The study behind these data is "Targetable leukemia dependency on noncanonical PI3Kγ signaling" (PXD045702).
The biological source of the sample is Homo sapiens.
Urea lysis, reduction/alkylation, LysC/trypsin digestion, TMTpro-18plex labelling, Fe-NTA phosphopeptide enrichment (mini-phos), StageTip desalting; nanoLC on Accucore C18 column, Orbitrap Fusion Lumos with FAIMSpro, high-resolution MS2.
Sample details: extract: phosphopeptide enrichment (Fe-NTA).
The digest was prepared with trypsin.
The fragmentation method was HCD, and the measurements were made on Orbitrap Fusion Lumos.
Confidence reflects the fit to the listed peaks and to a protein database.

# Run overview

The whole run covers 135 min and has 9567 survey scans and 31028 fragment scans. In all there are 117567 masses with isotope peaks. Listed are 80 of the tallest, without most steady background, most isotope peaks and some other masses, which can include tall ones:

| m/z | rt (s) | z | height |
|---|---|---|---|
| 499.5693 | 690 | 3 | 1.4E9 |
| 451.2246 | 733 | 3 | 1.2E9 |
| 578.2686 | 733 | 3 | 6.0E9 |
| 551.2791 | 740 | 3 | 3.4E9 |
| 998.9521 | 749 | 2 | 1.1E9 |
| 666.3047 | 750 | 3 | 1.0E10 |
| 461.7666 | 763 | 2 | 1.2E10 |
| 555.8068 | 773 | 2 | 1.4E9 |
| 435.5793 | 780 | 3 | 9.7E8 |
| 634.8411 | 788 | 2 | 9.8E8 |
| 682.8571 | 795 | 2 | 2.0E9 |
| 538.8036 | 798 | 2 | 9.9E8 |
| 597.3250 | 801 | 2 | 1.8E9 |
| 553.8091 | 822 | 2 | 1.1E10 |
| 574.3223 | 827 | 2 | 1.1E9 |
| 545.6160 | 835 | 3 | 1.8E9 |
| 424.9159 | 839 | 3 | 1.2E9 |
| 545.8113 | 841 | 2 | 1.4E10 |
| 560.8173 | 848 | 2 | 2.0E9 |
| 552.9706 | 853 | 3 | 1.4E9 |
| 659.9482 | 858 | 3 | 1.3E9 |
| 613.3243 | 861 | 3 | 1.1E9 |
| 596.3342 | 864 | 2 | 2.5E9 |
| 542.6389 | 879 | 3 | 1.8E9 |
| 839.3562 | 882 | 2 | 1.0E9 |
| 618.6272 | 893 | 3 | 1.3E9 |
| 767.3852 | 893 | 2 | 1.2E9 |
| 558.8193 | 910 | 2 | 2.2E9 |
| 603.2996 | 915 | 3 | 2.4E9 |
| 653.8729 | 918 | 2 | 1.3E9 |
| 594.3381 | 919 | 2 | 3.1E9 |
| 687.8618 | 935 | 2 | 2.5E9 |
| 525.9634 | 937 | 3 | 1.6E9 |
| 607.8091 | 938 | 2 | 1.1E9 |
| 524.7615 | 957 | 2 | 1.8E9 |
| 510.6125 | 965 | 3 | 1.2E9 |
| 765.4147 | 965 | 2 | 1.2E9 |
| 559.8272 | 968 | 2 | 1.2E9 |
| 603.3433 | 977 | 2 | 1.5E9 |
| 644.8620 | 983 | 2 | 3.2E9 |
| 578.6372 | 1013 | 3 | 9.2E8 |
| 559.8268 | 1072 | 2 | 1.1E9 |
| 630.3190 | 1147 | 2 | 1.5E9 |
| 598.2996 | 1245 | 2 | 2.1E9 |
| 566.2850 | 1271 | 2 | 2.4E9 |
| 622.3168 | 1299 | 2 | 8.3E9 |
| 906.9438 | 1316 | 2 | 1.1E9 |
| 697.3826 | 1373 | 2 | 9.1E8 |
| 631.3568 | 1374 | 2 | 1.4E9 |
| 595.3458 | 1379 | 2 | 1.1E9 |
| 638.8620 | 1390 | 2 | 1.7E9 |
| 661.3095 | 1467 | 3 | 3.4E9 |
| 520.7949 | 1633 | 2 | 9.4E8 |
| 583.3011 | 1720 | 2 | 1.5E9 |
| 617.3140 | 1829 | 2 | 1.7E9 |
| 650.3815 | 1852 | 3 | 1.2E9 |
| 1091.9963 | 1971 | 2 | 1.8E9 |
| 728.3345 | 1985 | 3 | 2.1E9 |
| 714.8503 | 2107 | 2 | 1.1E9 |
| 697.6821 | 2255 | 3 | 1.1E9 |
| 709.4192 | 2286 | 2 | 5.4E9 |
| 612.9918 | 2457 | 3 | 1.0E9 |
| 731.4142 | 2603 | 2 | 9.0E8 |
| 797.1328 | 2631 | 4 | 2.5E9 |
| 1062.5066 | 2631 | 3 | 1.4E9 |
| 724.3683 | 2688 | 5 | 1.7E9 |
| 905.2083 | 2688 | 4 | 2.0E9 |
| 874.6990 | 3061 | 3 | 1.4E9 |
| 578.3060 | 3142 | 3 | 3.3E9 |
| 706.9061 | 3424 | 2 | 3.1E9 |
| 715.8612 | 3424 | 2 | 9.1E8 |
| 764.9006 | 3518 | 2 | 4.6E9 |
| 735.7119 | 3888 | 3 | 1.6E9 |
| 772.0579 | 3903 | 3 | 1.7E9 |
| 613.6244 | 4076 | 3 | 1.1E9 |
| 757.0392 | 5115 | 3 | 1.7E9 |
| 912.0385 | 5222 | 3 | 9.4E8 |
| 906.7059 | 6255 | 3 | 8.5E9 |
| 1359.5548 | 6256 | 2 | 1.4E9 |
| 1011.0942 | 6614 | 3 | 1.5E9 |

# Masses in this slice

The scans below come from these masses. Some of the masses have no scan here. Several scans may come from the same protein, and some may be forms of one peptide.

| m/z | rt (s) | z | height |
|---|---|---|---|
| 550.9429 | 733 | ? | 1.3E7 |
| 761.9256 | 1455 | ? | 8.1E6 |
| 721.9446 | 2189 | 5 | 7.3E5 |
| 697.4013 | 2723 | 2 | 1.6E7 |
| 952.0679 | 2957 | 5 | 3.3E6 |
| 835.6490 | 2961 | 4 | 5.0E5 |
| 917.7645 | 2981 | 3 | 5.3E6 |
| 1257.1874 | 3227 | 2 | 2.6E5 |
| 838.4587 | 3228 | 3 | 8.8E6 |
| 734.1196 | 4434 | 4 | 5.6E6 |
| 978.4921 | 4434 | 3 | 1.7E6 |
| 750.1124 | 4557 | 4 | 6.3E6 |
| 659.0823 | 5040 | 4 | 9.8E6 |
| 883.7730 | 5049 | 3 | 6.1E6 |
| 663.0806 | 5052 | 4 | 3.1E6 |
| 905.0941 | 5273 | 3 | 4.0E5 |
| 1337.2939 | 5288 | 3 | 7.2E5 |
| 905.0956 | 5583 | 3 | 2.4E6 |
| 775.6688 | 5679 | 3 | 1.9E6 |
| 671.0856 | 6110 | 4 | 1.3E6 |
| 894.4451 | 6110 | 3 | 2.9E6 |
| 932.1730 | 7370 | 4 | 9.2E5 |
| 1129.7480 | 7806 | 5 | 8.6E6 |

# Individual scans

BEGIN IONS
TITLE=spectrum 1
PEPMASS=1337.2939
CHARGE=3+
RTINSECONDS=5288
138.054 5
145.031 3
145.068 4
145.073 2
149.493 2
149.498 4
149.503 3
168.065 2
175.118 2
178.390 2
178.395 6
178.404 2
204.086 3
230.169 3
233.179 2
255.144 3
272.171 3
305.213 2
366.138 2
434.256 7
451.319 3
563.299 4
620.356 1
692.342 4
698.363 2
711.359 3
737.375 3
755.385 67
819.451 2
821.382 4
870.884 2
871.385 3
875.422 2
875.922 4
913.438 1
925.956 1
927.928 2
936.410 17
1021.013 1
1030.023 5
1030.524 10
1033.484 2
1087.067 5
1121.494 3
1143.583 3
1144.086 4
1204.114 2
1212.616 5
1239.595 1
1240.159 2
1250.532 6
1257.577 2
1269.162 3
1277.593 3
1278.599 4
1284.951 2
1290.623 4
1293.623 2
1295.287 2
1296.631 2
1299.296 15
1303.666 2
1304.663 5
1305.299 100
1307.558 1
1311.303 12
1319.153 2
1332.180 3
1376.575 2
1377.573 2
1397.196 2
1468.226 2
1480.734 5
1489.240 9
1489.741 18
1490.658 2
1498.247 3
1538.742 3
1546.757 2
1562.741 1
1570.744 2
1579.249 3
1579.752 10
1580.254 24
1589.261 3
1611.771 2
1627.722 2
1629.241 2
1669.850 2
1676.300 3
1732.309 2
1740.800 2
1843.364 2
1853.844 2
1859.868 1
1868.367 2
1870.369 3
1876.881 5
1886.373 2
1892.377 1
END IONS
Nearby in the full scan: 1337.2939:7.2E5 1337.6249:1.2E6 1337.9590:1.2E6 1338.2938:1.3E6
Peak identities: 175.118 is y1 | 255.144 is y2-NH3 | 272.171 is y2 | 305.213 is cleaved tag | 434.256 is b1 | 563.299 is b2 | 692.342 is b3 | 698.363 is y6 | 737.375 is y7-H2O | 755.385 is y7 | 821.382 is b4 | 870.884 is b13-H3PO4²⁺ | 871.385 is b13-H3PO4²⁺+i | 875.422 is y15²⁺ | 875.922 is y15²⁺+i | 936.410 is b5 | 1021.013 is y18-H2O²⁺ | 1030.023 is y18²⁺ | 1030.524 is y18²⁺+i | 1033.484 is y9 | 1121.494 is b7 | 1143.583 is y20²⁺ | 1144.086 is y20²⁺+i | 1250.532 is b8 | 1277.593 is y11 | 1278.599 is y11+i | 1307.558 is b9 | 1376.575 is b10-H3PO4 | 1377.573 is b10-H3PO4+i | 1579.249 is b25-H3PO4²⁺ | 1579.752 is b25-H3PO4²⁺+i | 1580.254 is b25-H3PO4²⁺+2i | 1853.844 is b14-H3PO4
Candidate: (+304.21)-EEEEDGQEGS(+79.97)IHNLPLVTSQRPFYDGPMPTPR
Chance of being right: 0.99

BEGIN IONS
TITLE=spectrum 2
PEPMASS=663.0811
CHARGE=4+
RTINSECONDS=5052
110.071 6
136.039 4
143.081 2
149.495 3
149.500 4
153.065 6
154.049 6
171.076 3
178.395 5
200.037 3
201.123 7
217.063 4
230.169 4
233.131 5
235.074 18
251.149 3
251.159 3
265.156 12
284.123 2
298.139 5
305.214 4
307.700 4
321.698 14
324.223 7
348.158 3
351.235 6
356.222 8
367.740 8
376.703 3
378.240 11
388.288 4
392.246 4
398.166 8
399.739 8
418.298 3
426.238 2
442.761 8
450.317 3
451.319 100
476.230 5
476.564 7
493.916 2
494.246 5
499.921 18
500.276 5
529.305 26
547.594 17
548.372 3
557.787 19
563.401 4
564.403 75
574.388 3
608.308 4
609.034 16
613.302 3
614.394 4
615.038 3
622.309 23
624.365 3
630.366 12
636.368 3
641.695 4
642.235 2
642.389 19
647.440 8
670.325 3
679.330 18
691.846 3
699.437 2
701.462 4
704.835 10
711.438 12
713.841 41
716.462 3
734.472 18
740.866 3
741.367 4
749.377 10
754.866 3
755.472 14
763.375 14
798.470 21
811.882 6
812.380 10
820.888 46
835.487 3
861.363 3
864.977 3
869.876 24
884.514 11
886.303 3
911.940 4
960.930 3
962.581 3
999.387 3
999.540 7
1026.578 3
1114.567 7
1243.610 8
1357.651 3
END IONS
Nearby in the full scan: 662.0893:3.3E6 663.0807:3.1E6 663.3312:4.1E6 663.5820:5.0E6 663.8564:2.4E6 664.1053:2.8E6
Peak identities: 110.071 is immonium H | 201.123 is int. IS | 217.063 is int. SM(+15.99)-H2O | 235.074 is int. SM(+15.99) | 251.149 is int. HI | 265.156 is b2²⁺ | 305.214 is cleaved tag | 321.698 is b3²⁺ | 324.223 is y3-CH4SO²⁺ | 348.158 is int. ISM(+15.99) | 356.222 is y3²⁺ | 367.740 is y4-CH4SO²⁺ | 378.240 is b4²⁺ | 392.246 is b1 | 399.739 is y4²⁺ | 442.761 is b5²⁺ | 451.319 is y1 | 500.276 is b6²⁺ | 529.305 is b2 | 557.787 is b7²⁺ | 564.403 is y2 | 613.302 is b8-H2O²⁺ | 614.394 is a3 | 622.309 is b8²⁺ | 642.389 is b3 | 647.440 is y3-CH4SO | 670.325 is b9-H2O²⁺ | 679.330 is b9²⁺ | 711.438 is y3 | 713.841 is b10-H3PO4²⁺ | 734.472 is y4-CH4SO | 755.472 is b4 | 763.375 is b11-H3PO4²⁺ | 798.470 is y4 | 820.888 is b12-H3PO4²⁺ | 861.363 is b12-NH3²⁺ | 869.876 is b12²⁺ | 884.514 is b5 | 960.930 is b14-H2O²⁺ | 962.581 is y6-CH4SO | 999.540 is b6 | 1026.578 is y6 | 1114.567 is b7 | 1243.610 is b8 | 1357.651 is b9
Candidate: (+304.21)-SHILEDDENS(+79.97)VDISM(+15.99)LK(+304.21)
Chance of being right: 0.99

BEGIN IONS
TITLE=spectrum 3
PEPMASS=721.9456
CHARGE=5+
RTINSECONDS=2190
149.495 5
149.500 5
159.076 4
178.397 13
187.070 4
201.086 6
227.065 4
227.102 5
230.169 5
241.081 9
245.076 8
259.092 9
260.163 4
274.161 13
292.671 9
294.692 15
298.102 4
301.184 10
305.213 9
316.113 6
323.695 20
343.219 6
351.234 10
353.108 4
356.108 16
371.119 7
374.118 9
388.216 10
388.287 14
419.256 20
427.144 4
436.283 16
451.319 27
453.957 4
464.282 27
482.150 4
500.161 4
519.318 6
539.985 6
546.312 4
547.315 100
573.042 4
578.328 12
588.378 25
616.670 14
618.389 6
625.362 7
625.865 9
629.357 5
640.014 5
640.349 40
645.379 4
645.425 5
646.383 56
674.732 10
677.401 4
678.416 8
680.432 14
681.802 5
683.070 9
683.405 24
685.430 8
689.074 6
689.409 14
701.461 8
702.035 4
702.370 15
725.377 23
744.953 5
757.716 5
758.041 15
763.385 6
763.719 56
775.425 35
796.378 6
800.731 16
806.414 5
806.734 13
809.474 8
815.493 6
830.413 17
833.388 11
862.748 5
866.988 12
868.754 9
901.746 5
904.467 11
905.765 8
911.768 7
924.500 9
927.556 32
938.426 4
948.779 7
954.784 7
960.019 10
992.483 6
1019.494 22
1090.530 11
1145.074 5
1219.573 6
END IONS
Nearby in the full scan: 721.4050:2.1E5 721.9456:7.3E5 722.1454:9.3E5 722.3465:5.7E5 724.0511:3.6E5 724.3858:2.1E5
Peak identities: 159.076 is int. DA-CO | 187.070 is int. DA | 201.086 is int. AE | 227.065 is int. ED-H2O | 227.102 is int. PE | 241.081 is int. EE-H2O | 245.076 is int. ED | 259.092 is int. EE | 294.692 is y2²⁺ | 298.102 is int. EDA-H2O | 305.213 is cleaved tag | 316.113 is int. EDA | 351.234 is y3²⁺ | 356.108 is int. EED-H2O | 374.118 is int. EED | 419.256 is b1 | 451.319 is y1 | 453.957 is y6³⁺ | 464.282 is y5²⁺ | 519.318 is a2 | 539.985 is y8³⁺ | 547.315 is b2 | 578.328 is y9³⁺ | 588.378 is y2 | 616.670 is y10³⁺ | 618.389 is a3 | 629.357 is b3-NH3 | 640.349 is y11³⁺ | 646.383 is b3 | 680.432 is y6²⁺ | 701.461 is y3 | 702.370 is y13³⁺ | 744.953 is y7²⁺ | 758.041 is y14³⁺ | 775.425 is b4 | 796.378 is y15³⁺ | 806.414 is int. DEEK(+304.21) | 809.474 is y8²⁺ | 866.988 is y9²⁺ | 904.467 is b5 | 924.500 is y10²⁺ | 927.556 is y5 | 960.019 is y11²⁺ | 1019.494 is b6 | 1090.530 is b7 | 1145.074 is y15-H3PO4²⁺ | 1219.573 is b8
Candidate: (+304.21)-NQVEEDAEDS(+79.97)GEADDEEK(+304.21)PEIHK(+304.21)
Chance of being right: 0.99

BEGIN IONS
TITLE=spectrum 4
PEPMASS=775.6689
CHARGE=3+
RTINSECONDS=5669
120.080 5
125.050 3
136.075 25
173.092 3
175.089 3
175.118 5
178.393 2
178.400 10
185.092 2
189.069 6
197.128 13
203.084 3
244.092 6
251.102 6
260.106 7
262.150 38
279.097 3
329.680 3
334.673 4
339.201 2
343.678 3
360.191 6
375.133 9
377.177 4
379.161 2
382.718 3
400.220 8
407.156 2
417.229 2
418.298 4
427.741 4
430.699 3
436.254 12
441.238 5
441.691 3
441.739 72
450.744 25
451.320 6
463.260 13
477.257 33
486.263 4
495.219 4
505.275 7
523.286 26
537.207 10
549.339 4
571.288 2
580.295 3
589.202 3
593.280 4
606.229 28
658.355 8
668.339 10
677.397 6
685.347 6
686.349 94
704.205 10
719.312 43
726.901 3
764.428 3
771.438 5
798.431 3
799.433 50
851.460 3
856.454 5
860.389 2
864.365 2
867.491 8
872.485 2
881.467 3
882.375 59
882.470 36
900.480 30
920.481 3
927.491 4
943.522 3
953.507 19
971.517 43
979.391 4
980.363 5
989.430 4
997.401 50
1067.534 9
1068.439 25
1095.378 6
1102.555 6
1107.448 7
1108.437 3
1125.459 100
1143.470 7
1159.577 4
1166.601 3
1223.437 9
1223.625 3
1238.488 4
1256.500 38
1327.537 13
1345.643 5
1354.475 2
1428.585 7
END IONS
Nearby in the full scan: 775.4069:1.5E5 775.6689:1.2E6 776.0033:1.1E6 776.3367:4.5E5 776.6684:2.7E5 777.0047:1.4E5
Peak identities: 136.075 is immonium Y | 173.092 is int. TA | 175.089 is int. AM-CO | 175.118 is y1 | 189.069 is int. MG | 203.084 is int. AM | 244.092 is int. GAD | 251.102 is int. SY | 260.106 is y4-H2O²⁺ | 262.150 is y2 | 279.097 is int. DY | 375.133 is int. MGAD | 377.177 is y3 | 407.156 is int. GADY | 436.254 is b1 | 441.691 is y7-H3PO4²⁺ | 505.275 is b2-H2O | 523.286 is b2 | 537.207 is y4 | 606.229 is y5-H3PO4 | 658.355 is a3 | 668.339 is b3-H2O | 686.349 is b3 | 704.205 is y5 | 719.312 is y6-H3PO4 | 771.438 is a4 | 799.433 is b4 | 872.485 is a5 | 882.375 is y7-H3PO4 | 882.470 is b5-H2O | 900.480 is b5 | 943.522 is a6 | 953.507 is b6-H2O | 971.517 is b6 | 997.401 is y8-H3PO4 | 1068.439 is y9-H3PO4 | 1095.378 is y8 | 1102.555 is b7 | 1125.459 is y10-H3PO4 | 1159.577 is b8 | 1223.437 is y10 | 1256.500 is y11-H3PO4 | 1327.537 is y12-H3PO4 | 1345.643 is b10 | 1354.475 is y11 | 1428.585 is y13-H3PO4
Candidate: (+304.21)-MSYLTAMGADYLS(+79.97)C(+57.02)DSR
Chance of being right: 0.99

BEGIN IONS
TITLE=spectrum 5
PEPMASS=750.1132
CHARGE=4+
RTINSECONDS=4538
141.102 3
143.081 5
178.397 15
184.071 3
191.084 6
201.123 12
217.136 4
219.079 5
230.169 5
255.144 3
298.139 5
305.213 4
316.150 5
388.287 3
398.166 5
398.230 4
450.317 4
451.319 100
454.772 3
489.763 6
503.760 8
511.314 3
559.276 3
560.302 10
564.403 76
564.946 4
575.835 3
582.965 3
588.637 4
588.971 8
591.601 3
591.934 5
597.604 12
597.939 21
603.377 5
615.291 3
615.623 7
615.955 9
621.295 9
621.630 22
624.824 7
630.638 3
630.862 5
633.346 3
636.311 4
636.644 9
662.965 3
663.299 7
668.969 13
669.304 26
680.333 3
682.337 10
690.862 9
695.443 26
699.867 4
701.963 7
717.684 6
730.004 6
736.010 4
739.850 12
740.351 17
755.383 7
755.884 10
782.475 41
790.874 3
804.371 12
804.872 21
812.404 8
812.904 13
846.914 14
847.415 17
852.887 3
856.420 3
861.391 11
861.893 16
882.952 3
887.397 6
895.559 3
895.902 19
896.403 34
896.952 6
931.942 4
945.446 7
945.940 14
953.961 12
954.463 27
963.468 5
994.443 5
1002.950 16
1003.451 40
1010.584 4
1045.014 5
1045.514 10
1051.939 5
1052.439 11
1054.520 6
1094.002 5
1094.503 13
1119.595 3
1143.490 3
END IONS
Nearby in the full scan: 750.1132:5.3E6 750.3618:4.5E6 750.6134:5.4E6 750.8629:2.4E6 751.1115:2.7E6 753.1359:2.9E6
Peak identities: 191.084 is int. SM-CO | 201.123 is int. IS | 219.079 is int. SM | 298.139 is int. DIS-H2O | 305.213 is cleaved tag | 316.150 is int. DIS | 398.230 is b4-H3PO4²⁺ | 451.319 is y1 | 454.772 is b5-H3PO4²⁺ | 503.760 is b5²⁺ | 511.314 is b6-H3PO4²⁺ | 560.302 is b6²⁺ | 564.403 is y2 | 575.835 is b7-H3PO4²⁺ | 624.824 is b7²⁺ | 633.346 is b8-H3PO4²⁺ | 682.337 is b8²⁺ | 690.862 is b9-H3PO4²⁺ | 695.443 is y3 | 739.850 is b9²⁺ | 740.351 is b9²⁺+i | 755.383 is b10-H3PO4²⁺ | 755.884 is b10-H3PO4²⁺+i | 782.475 is y4 | 804.371 is b10²⁺ | 804.872 is b10²⁺+i | 812.404 is b11-H3PO4²⁺ | 812.904 is b11-H3PO4²⁺+i | 852.887 is b11-NH3²⁺ | 861.391 is b11²⁺ | 861.893 is b11²⁺+i | 895.559 is y5 | 895.902 is b12-H3PO4²⁺ | 896.403 is b12-H3PO4²⁺+i | 945.446 is b13-H3PO4²⁺ | 945.940 is b13-H3PO4²⁺+i | 1002.950 is b14-H3PO4²⁺ | 1010.584 is y6 | 1051.939 is b14²⁺ | 1052.439 is b14²⁺+i | 1119.595 is b6 | 1143.490 is b16-NH3²⁺
Candidate: (+304.21)-QRS(+79.97)HILEDDENS(+79.97)VDISMLK(+304.21)
Chance of being right: 0.99

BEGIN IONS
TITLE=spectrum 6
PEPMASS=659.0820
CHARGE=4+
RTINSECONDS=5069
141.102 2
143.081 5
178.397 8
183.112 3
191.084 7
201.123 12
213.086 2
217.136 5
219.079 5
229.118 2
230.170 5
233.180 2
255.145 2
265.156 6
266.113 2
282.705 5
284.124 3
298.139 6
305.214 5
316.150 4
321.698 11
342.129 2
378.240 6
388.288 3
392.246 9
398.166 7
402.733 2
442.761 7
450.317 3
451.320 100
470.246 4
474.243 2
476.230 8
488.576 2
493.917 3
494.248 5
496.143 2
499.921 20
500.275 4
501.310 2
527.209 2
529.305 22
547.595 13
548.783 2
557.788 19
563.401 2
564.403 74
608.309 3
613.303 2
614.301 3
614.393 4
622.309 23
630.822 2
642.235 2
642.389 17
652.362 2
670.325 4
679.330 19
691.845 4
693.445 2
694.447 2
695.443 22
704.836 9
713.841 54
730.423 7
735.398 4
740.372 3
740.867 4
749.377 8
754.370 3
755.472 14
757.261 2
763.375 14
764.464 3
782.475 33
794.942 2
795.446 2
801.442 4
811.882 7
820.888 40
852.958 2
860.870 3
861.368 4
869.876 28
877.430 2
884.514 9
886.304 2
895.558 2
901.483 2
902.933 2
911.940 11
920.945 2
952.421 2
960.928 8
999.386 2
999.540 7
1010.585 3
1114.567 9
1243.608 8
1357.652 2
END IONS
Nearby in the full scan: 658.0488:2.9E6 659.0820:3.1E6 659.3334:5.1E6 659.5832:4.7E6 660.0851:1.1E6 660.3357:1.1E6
Compared with scan 2, the neutral mass is about 16.00 Da lighter. Shared peaks include that scan's b7²⁺, b8, b8²⁺, b9, b9²⁺, b12²⁺, y1 and y2. Shifted by that mass: scan 2's y3 to 695.443, y4 to 782.475, y6 to 1010.585.
Peak identities: 183.112 is int. IS-H2O | 191.084 is int. SM-CO | 201.123 is int. IS | 219.079 is int. SM | 229.118 is int. DI | 265.156 is b2²⁺ | 282.705 is y2²⁺ | 298.139 is int. DIS-H2O | 305.214 is cleaved tag | 316.150 is int. DIS | 321.698 is b3²⁺ | 378.240 is b4²⁺ | 392.246 is b1 | 442.761 is b5²⁺ | 451.320 is y1 | 496.143 is int. NS(+79.97)VD | 500.275 is b6²⁺ | 501.310 is a2 | 529.305 is b2 | 548.783 is b7-H2O²⁺ | 557.788 is b7²⁺ | 564.403 is y2 | 613.303 is b8-H2O²⁺ | 614.393 is a3 | 622.309 is b8²⁺ | 642.389 is b3 | 670.325 is b9-H2O²⁺ | 679.330 is b9²⁺ | 695.443 is y3 | 713.841 is b10-H3PO4²⁺ | 755.472 is b4 | 763.375 is b11-H3PO4²⁺ | 764.464 is y4-H2O | 782.475 is y4 | 820.888 is b12-H3PO4²⁺ | 860.870 is b12-H2O²⁺ | 861.368 is b12-NH3²⁺ | 869.876 is b12²⁺ | 877.430 is b13-H3PO4²⁺ | 884.514 is b5 | 895.558 is y5 | 920.945 is b14-H3PO4²⁺ | 960.928 is b14-H2O²⁺ | 999.540 is b6 | 1010.585 is y6 | 1114.567 is b7 | 1243.608 is b8 | 1357.652 is b9
Candidate: (+304.21)-SHILEDDENS(+79.97)VDISMLK(+304.21)
Chance of being right: 0.99

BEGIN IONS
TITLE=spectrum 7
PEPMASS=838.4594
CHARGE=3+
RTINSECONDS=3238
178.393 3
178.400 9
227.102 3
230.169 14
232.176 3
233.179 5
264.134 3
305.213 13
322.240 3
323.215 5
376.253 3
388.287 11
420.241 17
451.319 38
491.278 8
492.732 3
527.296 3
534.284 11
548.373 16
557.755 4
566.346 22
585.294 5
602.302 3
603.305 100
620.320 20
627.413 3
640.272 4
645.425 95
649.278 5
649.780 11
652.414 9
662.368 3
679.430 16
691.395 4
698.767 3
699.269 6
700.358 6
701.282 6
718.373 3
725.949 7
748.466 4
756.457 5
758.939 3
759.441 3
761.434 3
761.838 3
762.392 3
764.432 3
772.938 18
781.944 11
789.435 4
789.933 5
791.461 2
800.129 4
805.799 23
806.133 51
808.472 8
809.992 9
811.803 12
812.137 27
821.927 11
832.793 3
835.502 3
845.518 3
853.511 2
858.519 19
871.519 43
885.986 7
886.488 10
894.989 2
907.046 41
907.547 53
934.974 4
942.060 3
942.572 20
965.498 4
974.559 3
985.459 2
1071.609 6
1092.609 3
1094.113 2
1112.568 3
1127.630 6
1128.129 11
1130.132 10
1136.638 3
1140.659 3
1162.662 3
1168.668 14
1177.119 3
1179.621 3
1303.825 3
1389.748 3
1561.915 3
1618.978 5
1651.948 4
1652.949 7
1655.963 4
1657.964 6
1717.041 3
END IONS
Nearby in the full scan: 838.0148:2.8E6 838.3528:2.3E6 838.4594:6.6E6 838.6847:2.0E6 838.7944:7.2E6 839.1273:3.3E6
Peak identities: 227.102 is int. PE | 305.213 is cleaved tag | 323.215 is y3²⁺ | 420.241 is b1 | 451.319 is y1 | 534.284 is b2 | 548.373 is y2 | 603.305 is b3-H3PO4 | 627.413 is y3-H2O | 645.425 is y3 | 652.414 is y6²⁺ | 700.358 is b4-H3PO4 | 701.282 is b3 | 725.949 is y7²⁺ | 748.466 is int. PAFK(+304.21) | 756.457 is y4-H2O | 772.938 is b9-H3PO4²⁺ | 805.799 is parent-H3PO4³⁺ | 806.133 is parent-H3PO4³⁺+i | 809.992 is y9²⁺ | 821.927 is b9²⁺ | 845.518 is int. PPAFK(+304.21) | 853.511 is y5-H2O | 858.519 is y10²⁺ | 871.519 is y5 | 885.986 is b11-H3PO4²⁺ | 886.488 is b11-H3PO4²⁺+i | 907.046 is y11²⁺ | 907.547 is y11²⁺+i | 934.974 is b11²⁺ | 942.572 is int. PPPAFK(+304.21) | 965.498 is b7-H3PO4 | 974.559 is int. PAFK(+304.21)PE | 1112.568 is b8-H3PO4 | 1303.825 is y6 | 1618.978 is y9
Candidate: (+304.21)-DNS(+79.97)PPPAFK(+304.21)PEPPK(+304.21)
Chance of being right: 0.99

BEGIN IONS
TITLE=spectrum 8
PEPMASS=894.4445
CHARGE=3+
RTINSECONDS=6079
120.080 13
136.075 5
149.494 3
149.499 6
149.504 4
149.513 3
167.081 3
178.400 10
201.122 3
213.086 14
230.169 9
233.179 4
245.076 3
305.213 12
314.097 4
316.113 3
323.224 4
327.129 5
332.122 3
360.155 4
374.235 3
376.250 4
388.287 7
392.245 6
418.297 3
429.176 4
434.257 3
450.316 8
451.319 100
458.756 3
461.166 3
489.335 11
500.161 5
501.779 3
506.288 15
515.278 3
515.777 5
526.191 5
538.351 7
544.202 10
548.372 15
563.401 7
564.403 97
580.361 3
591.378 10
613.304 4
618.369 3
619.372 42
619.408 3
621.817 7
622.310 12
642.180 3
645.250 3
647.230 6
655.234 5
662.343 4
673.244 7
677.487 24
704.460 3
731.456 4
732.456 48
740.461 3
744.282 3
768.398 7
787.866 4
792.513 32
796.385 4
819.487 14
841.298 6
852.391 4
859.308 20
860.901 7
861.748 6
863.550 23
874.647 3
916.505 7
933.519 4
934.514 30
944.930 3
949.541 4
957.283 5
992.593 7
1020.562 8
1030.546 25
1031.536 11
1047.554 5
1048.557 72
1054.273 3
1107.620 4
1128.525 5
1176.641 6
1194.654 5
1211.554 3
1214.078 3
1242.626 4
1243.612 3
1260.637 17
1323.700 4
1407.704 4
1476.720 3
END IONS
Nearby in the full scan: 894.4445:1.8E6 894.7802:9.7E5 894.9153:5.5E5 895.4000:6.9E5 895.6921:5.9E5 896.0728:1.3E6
Peak identities: 120.080 is immonium F | 201.122 is int. LS | 213.086 is int. PD | 245.076 is int. DE | 305.213 is cleaved tag | 316.113 is int. DEA | 327.129 is int. DNP | 360.155 is int. PDF | 392.245 is b1 | 451.319 is y1 | 506.288 is b2 | 564.403 is y2 | 591.378 is a3 | 619.372 is b3 | 642.180 is int. PDFS(+79.97)D | 677.487 is y3 | 704.460 is a4 | 732.456 is b4 | 768.398 is y11-H3PO4²⁺ | 792.513 is y4 | 819.487 is b5 | 863.550 is y5 | 916.505 is b6-H2O | 934.514 is b6 | 992.593 is y6 | 1020.562 is a7 | 1030.546 is b7-H2O | 1031.536 is b7-NH3 | 1048.557 is b7 | 1107.620 is y7 | 1176.641 is y8-H3PO4 | 1242.626 is b9-H2O | 1243.612 is b9-NH3 | 1260.637 is b9 | 1323.700 is y9-H3PO4 | 1407.704 is b10 | 1476.720 is b11-H3PO4
Candidate: (+304.21)-SNILSDNPDFS(+79.97)DEADIIK(+304.21)
Chance of being right: 0.99

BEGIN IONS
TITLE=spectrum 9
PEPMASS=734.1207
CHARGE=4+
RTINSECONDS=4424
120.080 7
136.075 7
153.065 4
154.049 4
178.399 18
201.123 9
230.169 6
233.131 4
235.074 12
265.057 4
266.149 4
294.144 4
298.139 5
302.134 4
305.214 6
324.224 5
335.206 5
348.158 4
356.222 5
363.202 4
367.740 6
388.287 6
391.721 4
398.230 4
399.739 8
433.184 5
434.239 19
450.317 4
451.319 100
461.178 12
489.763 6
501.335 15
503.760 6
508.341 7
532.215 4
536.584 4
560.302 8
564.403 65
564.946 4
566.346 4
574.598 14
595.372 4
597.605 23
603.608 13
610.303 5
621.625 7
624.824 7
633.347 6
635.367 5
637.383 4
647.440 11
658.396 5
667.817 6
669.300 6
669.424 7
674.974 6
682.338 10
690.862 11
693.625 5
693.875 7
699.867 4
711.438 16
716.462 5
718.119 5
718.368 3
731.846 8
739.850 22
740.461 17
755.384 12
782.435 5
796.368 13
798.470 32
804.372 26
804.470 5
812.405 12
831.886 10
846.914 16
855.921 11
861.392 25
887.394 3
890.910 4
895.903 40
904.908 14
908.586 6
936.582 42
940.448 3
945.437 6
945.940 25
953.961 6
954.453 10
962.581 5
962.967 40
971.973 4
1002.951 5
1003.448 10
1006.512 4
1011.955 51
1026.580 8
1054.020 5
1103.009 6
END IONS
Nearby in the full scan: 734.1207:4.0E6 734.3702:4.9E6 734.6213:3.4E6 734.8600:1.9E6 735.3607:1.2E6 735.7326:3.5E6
Compared with scan 5, the neutral mass is about 63.97 Da lighter. Recurring here: scan 5's b6²⁺, b7²⁺, b8²⁺, b9²⁺, b10²⁺, b11²⁺, y1 and y2.
Peak identities: 201.123 is int. IS | 235.074 is int. SM(+15.99) | 302.134 is int. SVD | 305.214 is cleaved tag | 324.224 is y3-CH4SO²⁺ | 348.158 is int. ISM(+15.99) | 356.222 is y3²⁺ | 367.740 is y4-CH4SO²⁺ | 398.230 is b4-H3PO4²⁺ | 399.739 is y4²⁺ | 451.319 is y1 | 503.760 is b5²⁺ | 536.584 is b10³⁺ | 560.302 is b6²⁺ | 564.403 is y2 | 574.598 is b11³⁺ | 603.608 is b12³⁺ | 624.824 is b7²⁺ | 633.347 is b8-H3PO4²⁺ | 647.440 is y3-CH4SO | 658.396 is b3-H3PO4 | 674.974 is b14³⁺ | 682.338 is b8²⁺ | 690.862 is b9-H3PO4²⁺ | 711.438 is y3 | 718.119 is parent-CH4SO⁴⁺ | 718.368 is parent-CH4SO⁴⁺+i | 739.850 is b9²⁺ | 755.384 is b10-H3PO4²⁺ | 798.470 is y4 | 804.372 is b10²⁺ | 812.405 is b11-H3PO4²⁺ | 855.921 is b12-H3PO4²⁺ | 861.392 is b11²⁺ | 895.903 is b12-H2O²⁺ | 904.908 is b12²⁺ | 945.437 is b13-H2O²⁺ | 962.581 is y6-CH4SO | 962.967 is b14-H3PO4²⁺ | 1002.951 is b14-H2O²⁺ | 1003.448 is b14-NH3²⁺ | 1006.512 is b5 | 1011.955 is b14²⁺ | 1026.580 is y6 | 1103.009 is b16-H2O²⁺
Candidate: (+304.21)-QRS(+79.97)HILEDDENSVDISM(+15.99)LK(+304.21)
Chance of being right: 0.99

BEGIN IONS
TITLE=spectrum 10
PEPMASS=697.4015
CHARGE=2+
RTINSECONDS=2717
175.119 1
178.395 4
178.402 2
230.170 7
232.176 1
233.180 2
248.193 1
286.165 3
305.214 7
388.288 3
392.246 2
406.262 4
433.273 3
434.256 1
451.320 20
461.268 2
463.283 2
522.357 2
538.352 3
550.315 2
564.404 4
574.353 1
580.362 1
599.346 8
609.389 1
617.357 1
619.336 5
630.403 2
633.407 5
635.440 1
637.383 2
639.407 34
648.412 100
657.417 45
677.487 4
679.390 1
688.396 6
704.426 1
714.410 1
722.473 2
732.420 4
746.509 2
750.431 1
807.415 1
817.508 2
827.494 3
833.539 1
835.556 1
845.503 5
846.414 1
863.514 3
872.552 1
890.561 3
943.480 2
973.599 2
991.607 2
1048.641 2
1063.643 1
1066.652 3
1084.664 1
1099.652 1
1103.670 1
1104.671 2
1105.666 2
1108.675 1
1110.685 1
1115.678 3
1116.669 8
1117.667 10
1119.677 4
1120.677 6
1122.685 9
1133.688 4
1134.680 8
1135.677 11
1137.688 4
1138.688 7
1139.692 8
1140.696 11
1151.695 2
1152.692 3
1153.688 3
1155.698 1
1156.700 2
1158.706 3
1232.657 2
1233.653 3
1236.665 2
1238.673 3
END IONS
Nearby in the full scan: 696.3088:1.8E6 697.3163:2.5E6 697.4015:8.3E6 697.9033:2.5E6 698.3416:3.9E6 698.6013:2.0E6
Peak identities: 305.214 is cleaved tag | 406.262 is b1 | 451.320 is y1 | 463.283 is b2 | 550.315 is b3 | 564.404 is y2 | 619.336 is b4-H3PO4 | 648.412 is parent-H3PO4²⁺ | 677.487 is y3 | 688.396 is parent-H2O²⁺ | 732.420 is b5-H3PO4 | 746.509 is y4-H3PO4 | 833.539 is y5-H3PO4 | 845.503 is b6-H3PO4 | 890.561 is y6-H3PO4 | 943.480 is b6
Candidate: (+304.21)-TGSS(+79.97)LLK(+304.21)
Chance of being right: 0.85
Competing matches: none of these - 0.15

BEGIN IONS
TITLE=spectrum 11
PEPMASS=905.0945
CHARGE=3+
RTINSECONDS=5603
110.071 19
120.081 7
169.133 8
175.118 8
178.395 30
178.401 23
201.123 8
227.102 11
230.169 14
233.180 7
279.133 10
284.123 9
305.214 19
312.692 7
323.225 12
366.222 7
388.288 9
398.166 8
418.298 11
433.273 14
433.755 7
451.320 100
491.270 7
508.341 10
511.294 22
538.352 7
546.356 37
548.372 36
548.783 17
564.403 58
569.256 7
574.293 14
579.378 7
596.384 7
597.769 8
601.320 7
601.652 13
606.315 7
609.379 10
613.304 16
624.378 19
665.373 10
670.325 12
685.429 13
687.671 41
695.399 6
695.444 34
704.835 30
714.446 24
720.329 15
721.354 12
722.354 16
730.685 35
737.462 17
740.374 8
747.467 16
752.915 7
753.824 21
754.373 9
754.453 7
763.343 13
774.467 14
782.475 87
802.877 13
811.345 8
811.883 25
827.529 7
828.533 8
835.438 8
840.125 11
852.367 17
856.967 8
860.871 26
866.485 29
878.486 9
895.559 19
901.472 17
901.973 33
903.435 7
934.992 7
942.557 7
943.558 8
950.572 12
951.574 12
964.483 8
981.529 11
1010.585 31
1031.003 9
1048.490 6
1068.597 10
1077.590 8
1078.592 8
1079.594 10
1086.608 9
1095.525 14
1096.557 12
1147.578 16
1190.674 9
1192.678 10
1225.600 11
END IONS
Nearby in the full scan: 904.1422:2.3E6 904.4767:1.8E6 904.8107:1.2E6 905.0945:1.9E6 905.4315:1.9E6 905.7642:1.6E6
Against scan 6, the neutral mass is about 79.96 Da heavier. Recurring here: scan 6's y1, y2, y3, y4, y5 and y6. Shifted by that mass, divided by the ion's charge: that scan's b3 to 722.354, b4 to 835.438, b5 to 964.483, b7²⁺ to 597.769.
Peak identities: 110.071 is immonium H | 305.214 is cleaved tag | 312.692 is b3-H3PO4²⁺ | 433.755 is b5-H3PO4²⁺ | 451.320 is y1 | 491.270 is b6-H3PO4²⁺ | 511.294 is b2-H3PO4 | 548.783 is b7-H3PO4²⁺ | 564.403 is y2 | 597.769 is b7²⁺ | 613.304 is b8-H3PO4²⁺ | 624.378 is b3-H3PO4 | 670.325 is b9-H3PO4²⁺ | 695.444 is y3 | 722.354 is b3 | 737.462 is b4-H3PO4 | 753.824 is b10-H3PO4²⁺ | 782.475 is y4 | 835.438 is b4 | 860.871 is b12-H3PO4²⁺ | 895.559 is y5 | 964.483 is b5 | 981.529 is b6-H3PO4 | 1010.585 is y6 | 1096.557 is b7-H3PO4 | 1225.600 is b8-H3PO4
Candidate: (+304.21)-S(+79.97)HILEDDENS(+79.97)VDISMLK(+304.21)
Chance of being right: 0.99

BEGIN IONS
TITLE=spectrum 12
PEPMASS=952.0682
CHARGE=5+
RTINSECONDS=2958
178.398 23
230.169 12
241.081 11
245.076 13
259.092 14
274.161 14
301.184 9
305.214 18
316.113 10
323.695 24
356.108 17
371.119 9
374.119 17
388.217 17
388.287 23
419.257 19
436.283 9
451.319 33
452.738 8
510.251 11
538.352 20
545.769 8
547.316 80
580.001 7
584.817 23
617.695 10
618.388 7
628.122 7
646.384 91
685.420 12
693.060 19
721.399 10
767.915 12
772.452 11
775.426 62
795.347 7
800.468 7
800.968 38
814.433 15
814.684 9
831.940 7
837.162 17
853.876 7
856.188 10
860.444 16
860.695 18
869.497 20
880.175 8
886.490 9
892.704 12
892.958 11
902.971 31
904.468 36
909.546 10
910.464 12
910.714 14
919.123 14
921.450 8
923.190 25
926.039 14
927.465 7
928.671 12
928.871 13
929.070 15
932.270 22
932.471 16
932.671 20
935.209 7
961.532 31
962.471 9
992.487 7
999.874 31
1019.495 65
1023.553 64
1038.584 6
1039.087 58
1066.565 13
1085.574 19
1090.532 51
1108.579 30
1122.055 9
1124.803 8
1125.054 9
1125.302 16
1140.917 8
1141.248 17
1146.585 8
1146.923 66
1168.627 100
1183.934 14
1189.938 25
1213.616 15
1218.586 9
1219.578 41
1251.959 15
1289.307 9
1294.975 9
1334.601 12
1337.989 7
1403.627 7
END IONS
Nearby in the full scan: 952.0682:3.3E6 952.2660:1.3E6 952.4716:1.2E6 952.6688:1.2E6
Peak identities: 241.081 is int. EE-H2O | 245.076 is int. ED | 259.092 is int. EE | 305.214 is cleaved tag | 316.113 is int. EDA | 356.108 is int. EED-H2O | 374.119 is int. EED | 419.257 is b1 | 451.319 is y1 | 538.352 is y2 | 547.316 is b2 | 580.001 is y10³⁺ | 584.817 is y8²⁺ | 617.695 is y11³⁺ | 618.388 is a3 | 646.384 is b3 | 685.420 is y3 | 693.060 is y13³⁺ | 772.452 is y4 | 775.426 is b4 | 800.968 is y9²⁺ | 837.162 is y14³⁺ | 869.497 is y10²⁺ | 880.175 is y15³⁺ | 886.490 is y5 | 904.468 is b5 | 909.546 is int. PEIHK(+304.21) | 923.190 is y16³⁺ | 926.039 is y11²⁺ | 932.270 is parent-H3PO4⁵⁺ | 932.471 is parent-H3PO4⁵⁺+i | 932.671 is parent-H3PO4⁵⁺+2i | 961.532 is y17³⁺ | 999.874 is y18³⁺ | 1019.495 is b6 | 1023.553 is y19³⁺ | 1039.087 is y13²⁺ | 1066.565 is y20³⁺ | 1085.574 is y21³⁺ | 1090.532 is b7 | 1141.248 is y22³⁺ | 1168.627 is y8 | 1219.578 is b8 | 1334.601 is b9 | 1403.627 is b10-H3PO4
Candidate: (+304.21)-NQVEEDAEDS(+79.97)GEADDEEK(+304.21)PEIHK(+304.21)PGQNSFSK(+304.21) as its M+1 isotope
Chance of being right: 0.99

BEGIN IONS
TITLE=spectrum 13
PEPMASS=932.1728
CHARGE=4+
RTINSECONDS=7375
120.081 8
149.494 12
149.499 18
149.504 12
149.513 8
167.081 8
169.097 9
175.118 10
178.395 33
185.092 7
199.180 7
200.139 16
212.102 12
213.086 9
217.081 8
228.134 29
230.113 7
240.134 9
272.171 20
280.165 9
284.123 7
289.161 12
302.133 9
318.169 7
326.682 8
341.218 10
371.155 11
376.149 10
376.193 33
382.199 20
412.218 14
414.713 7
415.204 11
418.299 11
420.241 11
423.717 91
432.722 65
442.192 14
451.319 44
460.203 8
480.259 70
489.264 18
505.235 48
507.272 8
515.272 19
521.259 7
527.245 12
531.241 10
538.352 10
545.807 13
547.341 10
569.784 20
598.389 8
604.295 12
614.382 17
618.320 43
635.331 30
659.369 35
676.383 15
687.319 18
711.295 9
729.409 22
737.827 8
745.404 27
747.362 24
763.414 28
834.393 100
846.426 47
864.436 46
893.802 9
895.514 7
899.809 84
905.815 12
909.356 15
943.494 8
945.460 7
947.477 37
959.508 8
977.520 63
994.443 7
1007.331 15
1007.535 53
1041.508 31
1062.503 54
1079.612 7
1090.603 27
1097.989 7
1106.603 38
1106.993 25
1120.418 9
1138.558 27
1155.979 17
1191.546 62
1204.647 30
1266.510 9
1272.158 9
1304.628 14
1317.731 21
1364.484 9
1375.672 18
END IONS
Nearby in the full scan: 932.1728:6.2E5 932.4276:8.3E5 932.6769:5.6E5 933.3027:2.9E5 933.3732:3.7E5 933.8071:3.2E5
Peak identities: 175.118 is y1 | 289.161 is y2 | 341.218 is int. LIN | 376.193 is y3 | 420.241 is b1 | 489.264 is b2-H2O | 505.235 is y4 | 507.272 is b2 | 618.320 is y5 | 635.331 is b3 | 747.362 is y6 | 834.393 is y7 | 846.426 is b5-H2O | 864.436 is b5 | 947.477 is y8 | 959.508 is b6-H2O | 977.520 is b6 | 1062.503 is y9 | 1090.603 is b7 | 1155.979 is y20-H3PO4²⁺ | 1191.546 is y10 | 1204.647 is b8 | 1304.628 is y11 | 1317.731 is b9
Candidate: (+304.21)-DSQQTLINIPS(+79.97)LNDS(+79.97)DSEIEDISEIESNR
Chance of being right: 0.35
Competing matches: (+304.21)-DSQQTLINIPS(+79.97)LNDSDS(+79.97)EIEDISEIESNR - 0.30; (+304.21)-DSQQTLINIPSLNDS(+79.97)DS(+79.97)EIEDISEIESNR - 0.30
Same sequence; the site is what is uncertain.

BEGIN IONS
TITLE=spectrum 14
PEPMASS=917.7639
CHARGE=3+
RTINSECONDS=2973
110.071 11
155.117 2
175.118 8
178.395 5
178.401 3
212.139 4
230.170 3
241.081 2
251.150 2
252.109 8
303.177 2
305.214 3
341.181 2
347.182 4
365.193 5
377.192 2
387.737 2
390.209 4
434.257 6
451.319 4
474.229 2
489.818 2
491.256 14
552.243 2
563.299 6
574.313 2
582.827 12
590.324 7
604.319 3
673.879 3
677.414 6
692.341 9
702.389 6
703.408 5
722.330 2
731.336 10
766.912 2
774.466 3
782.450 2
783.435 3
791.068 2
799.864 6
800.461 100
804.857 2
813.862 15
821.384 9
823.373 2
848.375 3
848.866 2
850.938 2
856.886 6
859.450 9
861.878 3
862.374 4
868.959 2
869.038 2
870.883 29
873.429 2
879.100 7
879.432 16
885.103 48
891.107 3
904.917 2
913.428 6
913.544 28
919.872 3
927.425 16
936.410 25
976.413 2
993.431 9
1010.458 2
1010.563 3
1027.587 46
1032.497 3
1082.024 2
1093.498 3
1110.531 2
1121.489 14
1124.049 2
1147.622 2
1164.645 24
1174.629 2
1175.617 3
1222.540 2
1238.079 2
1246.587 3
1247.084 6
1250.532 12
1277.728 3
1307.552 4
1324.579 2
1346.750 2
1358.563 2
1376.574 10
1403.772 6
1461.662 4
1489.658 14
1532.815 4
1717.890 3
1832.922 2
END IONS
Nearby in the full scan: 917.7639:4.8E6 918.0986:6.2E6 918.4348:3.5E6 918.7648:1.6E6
Compared with scan 1, this peptide measures about 1258.59 Da lighter. Shared peaks include scan 1's b2, b3, b4, b5, b7, b8, b9 and y1.
Peak identities: 110.071 is immonium H | 175.118 is y1 | 251.150 is int. IH | 252.109 is int. HN | 303.177 is y2 | 305.214 is cleaved tag | 365.193 is int. IHN | 390.209 is y3 | 434.257 is b1 | 474.229 is y4-NH3 | 491.256 is y4 | 563.299 is b2 | 574.313 is y10-NH3²⁺ | 582.827 is y10²⁺ | 590.324 is y5 | 673.879 is y12-H3PO4²⁺ | 692.341 is b3 | 702.389 is y13-H3PO4²⁺ | 703.408 is y6 | 766.912 is y14-H3PO4²⁺ | 782.450 is y7-H2O | 783.435 is y7-NH3 | 800.461 is y7 | 813.862 is b12-H3PO4²⁺ | 821.384 is b4 | 859.450 is y16-H3PO4²⁺ | 870.883 is b13-H3PO4²⁺ | 885.103 is parent-H3PO4³⁺ | 913.544 is y8 | 919.872 is b13²⁺ | 927.425 is b14-H3PO4²⁺ | 936.410 is b5 | 976.413 is b14²⁺ | 993.431 is b6 | 1010.563 is y9-NH3 | 1027.587 is y9 | 1032.497 is b16-H3PO4²⁺ | 1082.024 is b17-H3PO4²⁺ | 1093.498 is a7 | 1110.531 is y20-H3PO4²⁺ | 1121.489 is b7 | 1147.622 is y10-NH3 | 1164.645 is y10 | 1222.540 is a8 | 1250.532 is b8 | 1277.728 is y11 | 1307.552 is b9 | 1346.750 is y12-H3PO4 | 1376.574 is b10-H3PO4 | 1403.772 is y13-H3PO4 | 1489.658 is b11-H3PO4 | 1532.815 is y14-H3PO4 | 1717.890 is y16-H3PO4 | 1832.922 is y17-H3PO4
Candidate: (+304.21)-EEEEDGQEGS(+79.97)IHNLPLVTSQR
Chance of being right: 0.99

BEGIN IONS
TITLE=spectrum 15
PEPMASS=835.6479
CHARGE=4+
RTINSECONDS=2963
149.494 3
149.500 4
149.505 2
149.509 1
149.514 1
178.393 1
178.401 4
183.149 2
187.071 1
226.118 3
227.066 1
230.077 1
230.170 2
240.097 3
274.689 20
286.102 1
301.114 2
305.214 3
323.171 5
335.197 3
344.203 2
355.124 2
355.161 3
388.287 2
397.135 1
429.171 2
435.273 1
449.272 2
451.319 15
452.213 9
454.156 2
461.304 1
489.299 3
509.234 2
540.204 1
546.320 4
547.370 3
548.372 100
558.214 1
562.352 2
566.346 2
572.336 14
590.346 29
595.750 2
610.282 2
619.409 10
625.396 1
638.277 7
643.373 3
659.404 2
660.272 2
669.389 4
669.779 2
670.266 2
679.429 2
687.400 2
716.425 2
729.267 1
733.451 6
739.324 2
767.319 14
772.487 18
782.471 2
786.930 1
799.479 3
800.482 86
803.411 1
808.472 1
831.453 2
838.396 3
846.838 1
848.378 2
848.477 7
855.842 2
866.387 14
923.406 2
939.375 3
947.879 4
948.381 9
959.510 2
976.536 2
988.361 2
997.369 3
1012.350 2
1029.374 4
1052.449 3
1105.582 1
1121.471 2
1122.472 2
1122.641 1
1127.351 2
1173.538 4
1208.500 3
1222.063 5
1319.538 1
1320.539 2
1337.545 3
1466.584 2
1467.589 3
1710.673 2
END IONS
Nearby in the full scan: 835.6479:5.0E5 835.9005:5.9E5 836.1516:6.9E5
Peak identities: 187.071 is int. EG | 226.118 is int. PQ | 230.077 is int. DN | 274.689 is y2²⁺ | 301.114 is int. DNA | 305.214 is cleaved tag | 323.171 is int. PPQ | 355.161 is int. PQE | 429.171 is int. QDNA | 451.319 is y1 | 452.213 is int. PPQE | 461.304 is a2 | 489.299 is b2 | 509.234 is int. PPQEG | 548.372 is y2 | 562.352 is a3 | 572.336 is b3-H2O | 590.346 is b3 | 619.409 is y3 | 638.277 is int. PPQEGE | 659.404 is a4 | 669.389 is b4-H2O | 670.266 is int. PQEGEE | 687.400 is b4 | 716.425 is y4-NH3 | 733.451 is y4 | 772.487 is a5 | 782.471 is b5-H2O | 800.482 is b5 | 831.453 is y5-NH3 | 848.477 is y5 | 959.510 is y6-NH3 | 976.536 is y6 | 1105.582 is y7 | 1122.641 is b8
Candidate: (+304.21)-PSTPIPPQEGEEVGES(+79.97)SEEQDNAPK(+304.21)
Chance of being right: 0.55
Competing matches: (+304.21)-PSTPIPPQEGEEVGESS(+79.97)EEQDNAPK(+304.21) - 0.45
Same sequence; the site is what is uncertain.

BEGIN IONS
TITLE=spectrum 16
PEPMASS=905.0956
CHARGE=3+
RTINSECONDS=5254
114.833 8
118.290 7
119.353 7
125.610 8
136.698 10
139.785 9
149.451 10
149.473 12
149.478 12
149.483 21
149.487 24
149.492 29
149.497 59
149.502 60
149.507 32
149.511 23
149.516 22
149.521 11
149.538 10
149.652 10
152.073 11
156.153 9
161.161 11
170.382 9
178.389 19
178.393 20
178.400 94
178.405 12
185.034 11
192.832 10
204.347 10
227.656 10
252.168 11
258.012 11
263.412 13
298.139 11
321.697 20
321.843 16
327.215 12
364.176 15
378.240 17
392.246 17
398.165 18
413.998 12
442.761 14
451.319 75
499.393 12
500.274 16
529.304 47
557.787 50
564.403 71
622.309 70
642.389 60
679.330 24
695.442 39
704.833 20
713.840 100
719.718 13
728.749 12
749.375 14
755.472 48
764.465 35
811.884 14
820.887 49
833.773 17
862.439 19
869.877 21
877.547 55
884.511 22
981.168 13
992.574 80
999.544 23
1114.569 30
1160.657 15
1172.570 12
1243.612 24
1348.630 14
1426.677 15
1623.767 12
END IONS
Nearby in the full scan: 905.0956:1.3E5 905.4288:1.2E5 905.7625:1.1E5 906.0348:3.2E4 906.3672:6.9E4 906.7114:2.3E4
Same precursor as scan 11, but 6 min earlier. A modification may sit on another residue here, which would move the fragments between the two sites. The peaks in common include that scan's y1, y2 and y3.
Peak identities: 321.697 is b3²⁺ | 378.240 is b4²⁺ | 392.246 is b1 | 442.761 is b5²⁺ | 451.319 is y1 | 500.274 is b6²⁺ | 529.304 is b2 | 557.787 is b7²⁺ | 564.403 is y2 | 622.309 is b8²⁺ | 642.389 is b3 | 679.330 is b9²⁺ | 695.442 is y3 | 713.840 is b10-H3PO4²⁺ | 755.472 is b4 | 764.465 is y4-H3PO4 | 820.887 is b12-H3PO4²⁺ | 862.439 is y4 | 869.877 is b12²⁺ | 877.547 is y5-H3PO4 | 884.511 is b5 | 992.574 is y6-H3PO4 | 999.544 is b6 | 1114.569 is b7 | 1243.612 is b8 | 1426.677 is b10-H3PO4
Candidate: (+304.21)-SHILEDDENS(+79.97)VDIS(+79.97)MLK(+304.21)
Chance of being right: 0.99

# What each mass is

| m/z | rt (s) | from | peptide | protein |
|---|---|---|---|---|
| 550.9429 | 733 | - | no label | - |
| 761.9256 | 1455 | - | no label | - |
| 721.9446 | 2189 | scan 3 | (+304.21)-NQVEEDAEDS(+79.97)GEADDEEK(+304.21)PEIHK(+304.21) | WDHD1 |
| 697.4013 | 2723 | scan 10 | (+304.21)-TGSS(+79.97)LLK(+304.21) | WDHD1 |
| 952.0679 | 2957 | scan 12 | (+304.21)-NQVEEDAEDS(+79.97)GEADDEEK(+304.21)PEIHK(+304.21)PGQNSFSK(+304.21) as its M+1 isotope | WDHD1 |
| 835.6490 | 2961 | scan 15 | (+304.21)-PSTPIPPQEGEEVGES(+79.97)SEEQDNAPK(+304.21) (site uncertain) | TJP2 |
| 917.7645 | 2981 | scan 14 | (+304.21)-EEEEDGQEGS(+79.97)IHNLPLVTSQR | WDHD1 |
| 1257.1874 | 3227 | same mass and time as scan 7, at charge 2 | (+304.21)-DNS(+79.97)PPPAFK(+304.21)PEPPK(+304.21) | TJP2 |
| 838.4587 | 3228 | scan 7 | (+304.21)-DNS(+79.97)PPPAFK(+304.21)PEPPK(+304.21) | TJP2 |
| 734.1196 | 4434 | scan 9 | (+304.21)-QRS(+79.97)HILEDDENSVDISM(+15.99)LK(+304.21) | WDHD1 |
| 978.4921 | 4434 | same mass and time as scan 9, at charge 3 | (+304.21)-QRS(+79.97)HILEDDENSVDISM(+15.99)LK(+304.21) | WDHD1 |
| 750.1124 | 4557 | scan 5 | (+304.21)-QRS(+79.97)HILEDDENS(+79.97)VDISMLK(+304.21) | WDHD1 |
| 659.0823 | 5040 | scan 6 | (+304.21)-SHILEDDENS(+79.97)VDISMLK(+304.21) | WDHD1 |
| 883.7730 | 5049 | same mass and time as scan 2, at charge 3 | (+304.21)-SHILEDDENS(+79.97)VDISM(+15.99)LK(+304.21) | WDHD1 |
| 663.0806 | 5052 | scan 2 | (+304.21)-SHILEDDENS(+79.97)VDISM(+15.99)LK(+304.21) | WDHD1 |
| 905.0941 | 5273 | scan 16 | (+304.21)-SHILEDDENS(+79.97)VDIS(+79.97)MLK(+304.21) | WDHD1 |
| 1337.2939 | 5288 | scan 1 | (+304.21)-EEEEDGQEGS(+79.97)IHNLPLVTSQRPFYDGPMPTPR | WDHD1 |
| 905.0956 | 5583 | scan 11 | (+304.21)-S(+79.97)HILEDDENS(+79.97)VDISMLK(+304.21) | WDHD1 |
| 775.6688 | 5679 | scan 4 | (+304.21)-MSYLTAMGADYLS(+79.97)C(+57.02)DSR | TJP2 |
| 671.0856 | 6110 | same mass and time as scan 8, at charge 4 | (+304.21)-SNILSDNPDFS(+79.97)DEADIIK(+304.21) | WDHD1 |
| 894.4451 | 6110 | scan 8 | (+304.21)-SNILSDNPDFS(+79.97)DEADIIK(+304.21) | WDHD1 |
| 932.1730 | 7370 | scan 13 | (+304.21)-DSQQTLINIPS(+79.97)LNDS(+79.97)DSEIEDISEIESNR (site uncertain) | TJP2 |
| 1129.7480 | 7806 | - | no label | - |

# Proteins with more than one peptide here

- Scans 1, 2, 3, 5, 6, 8, 9, 10, 11, 12, 14 and 16: 8 peptides of WD repeat and HMG-box DNA-binding protein 1 (WDHD1, O75717). These scans cover residues 372-429, 859-889 and 1031-1048 of its 1129 residues.
- Scans 4, 7, 13 and 15: 4 peptides of Tight junction protein 2 (TJP2, Q9UDY2). These scans cover residues 384-412, 901-917, 984-997 and 1052-1076 of its 1190 residues.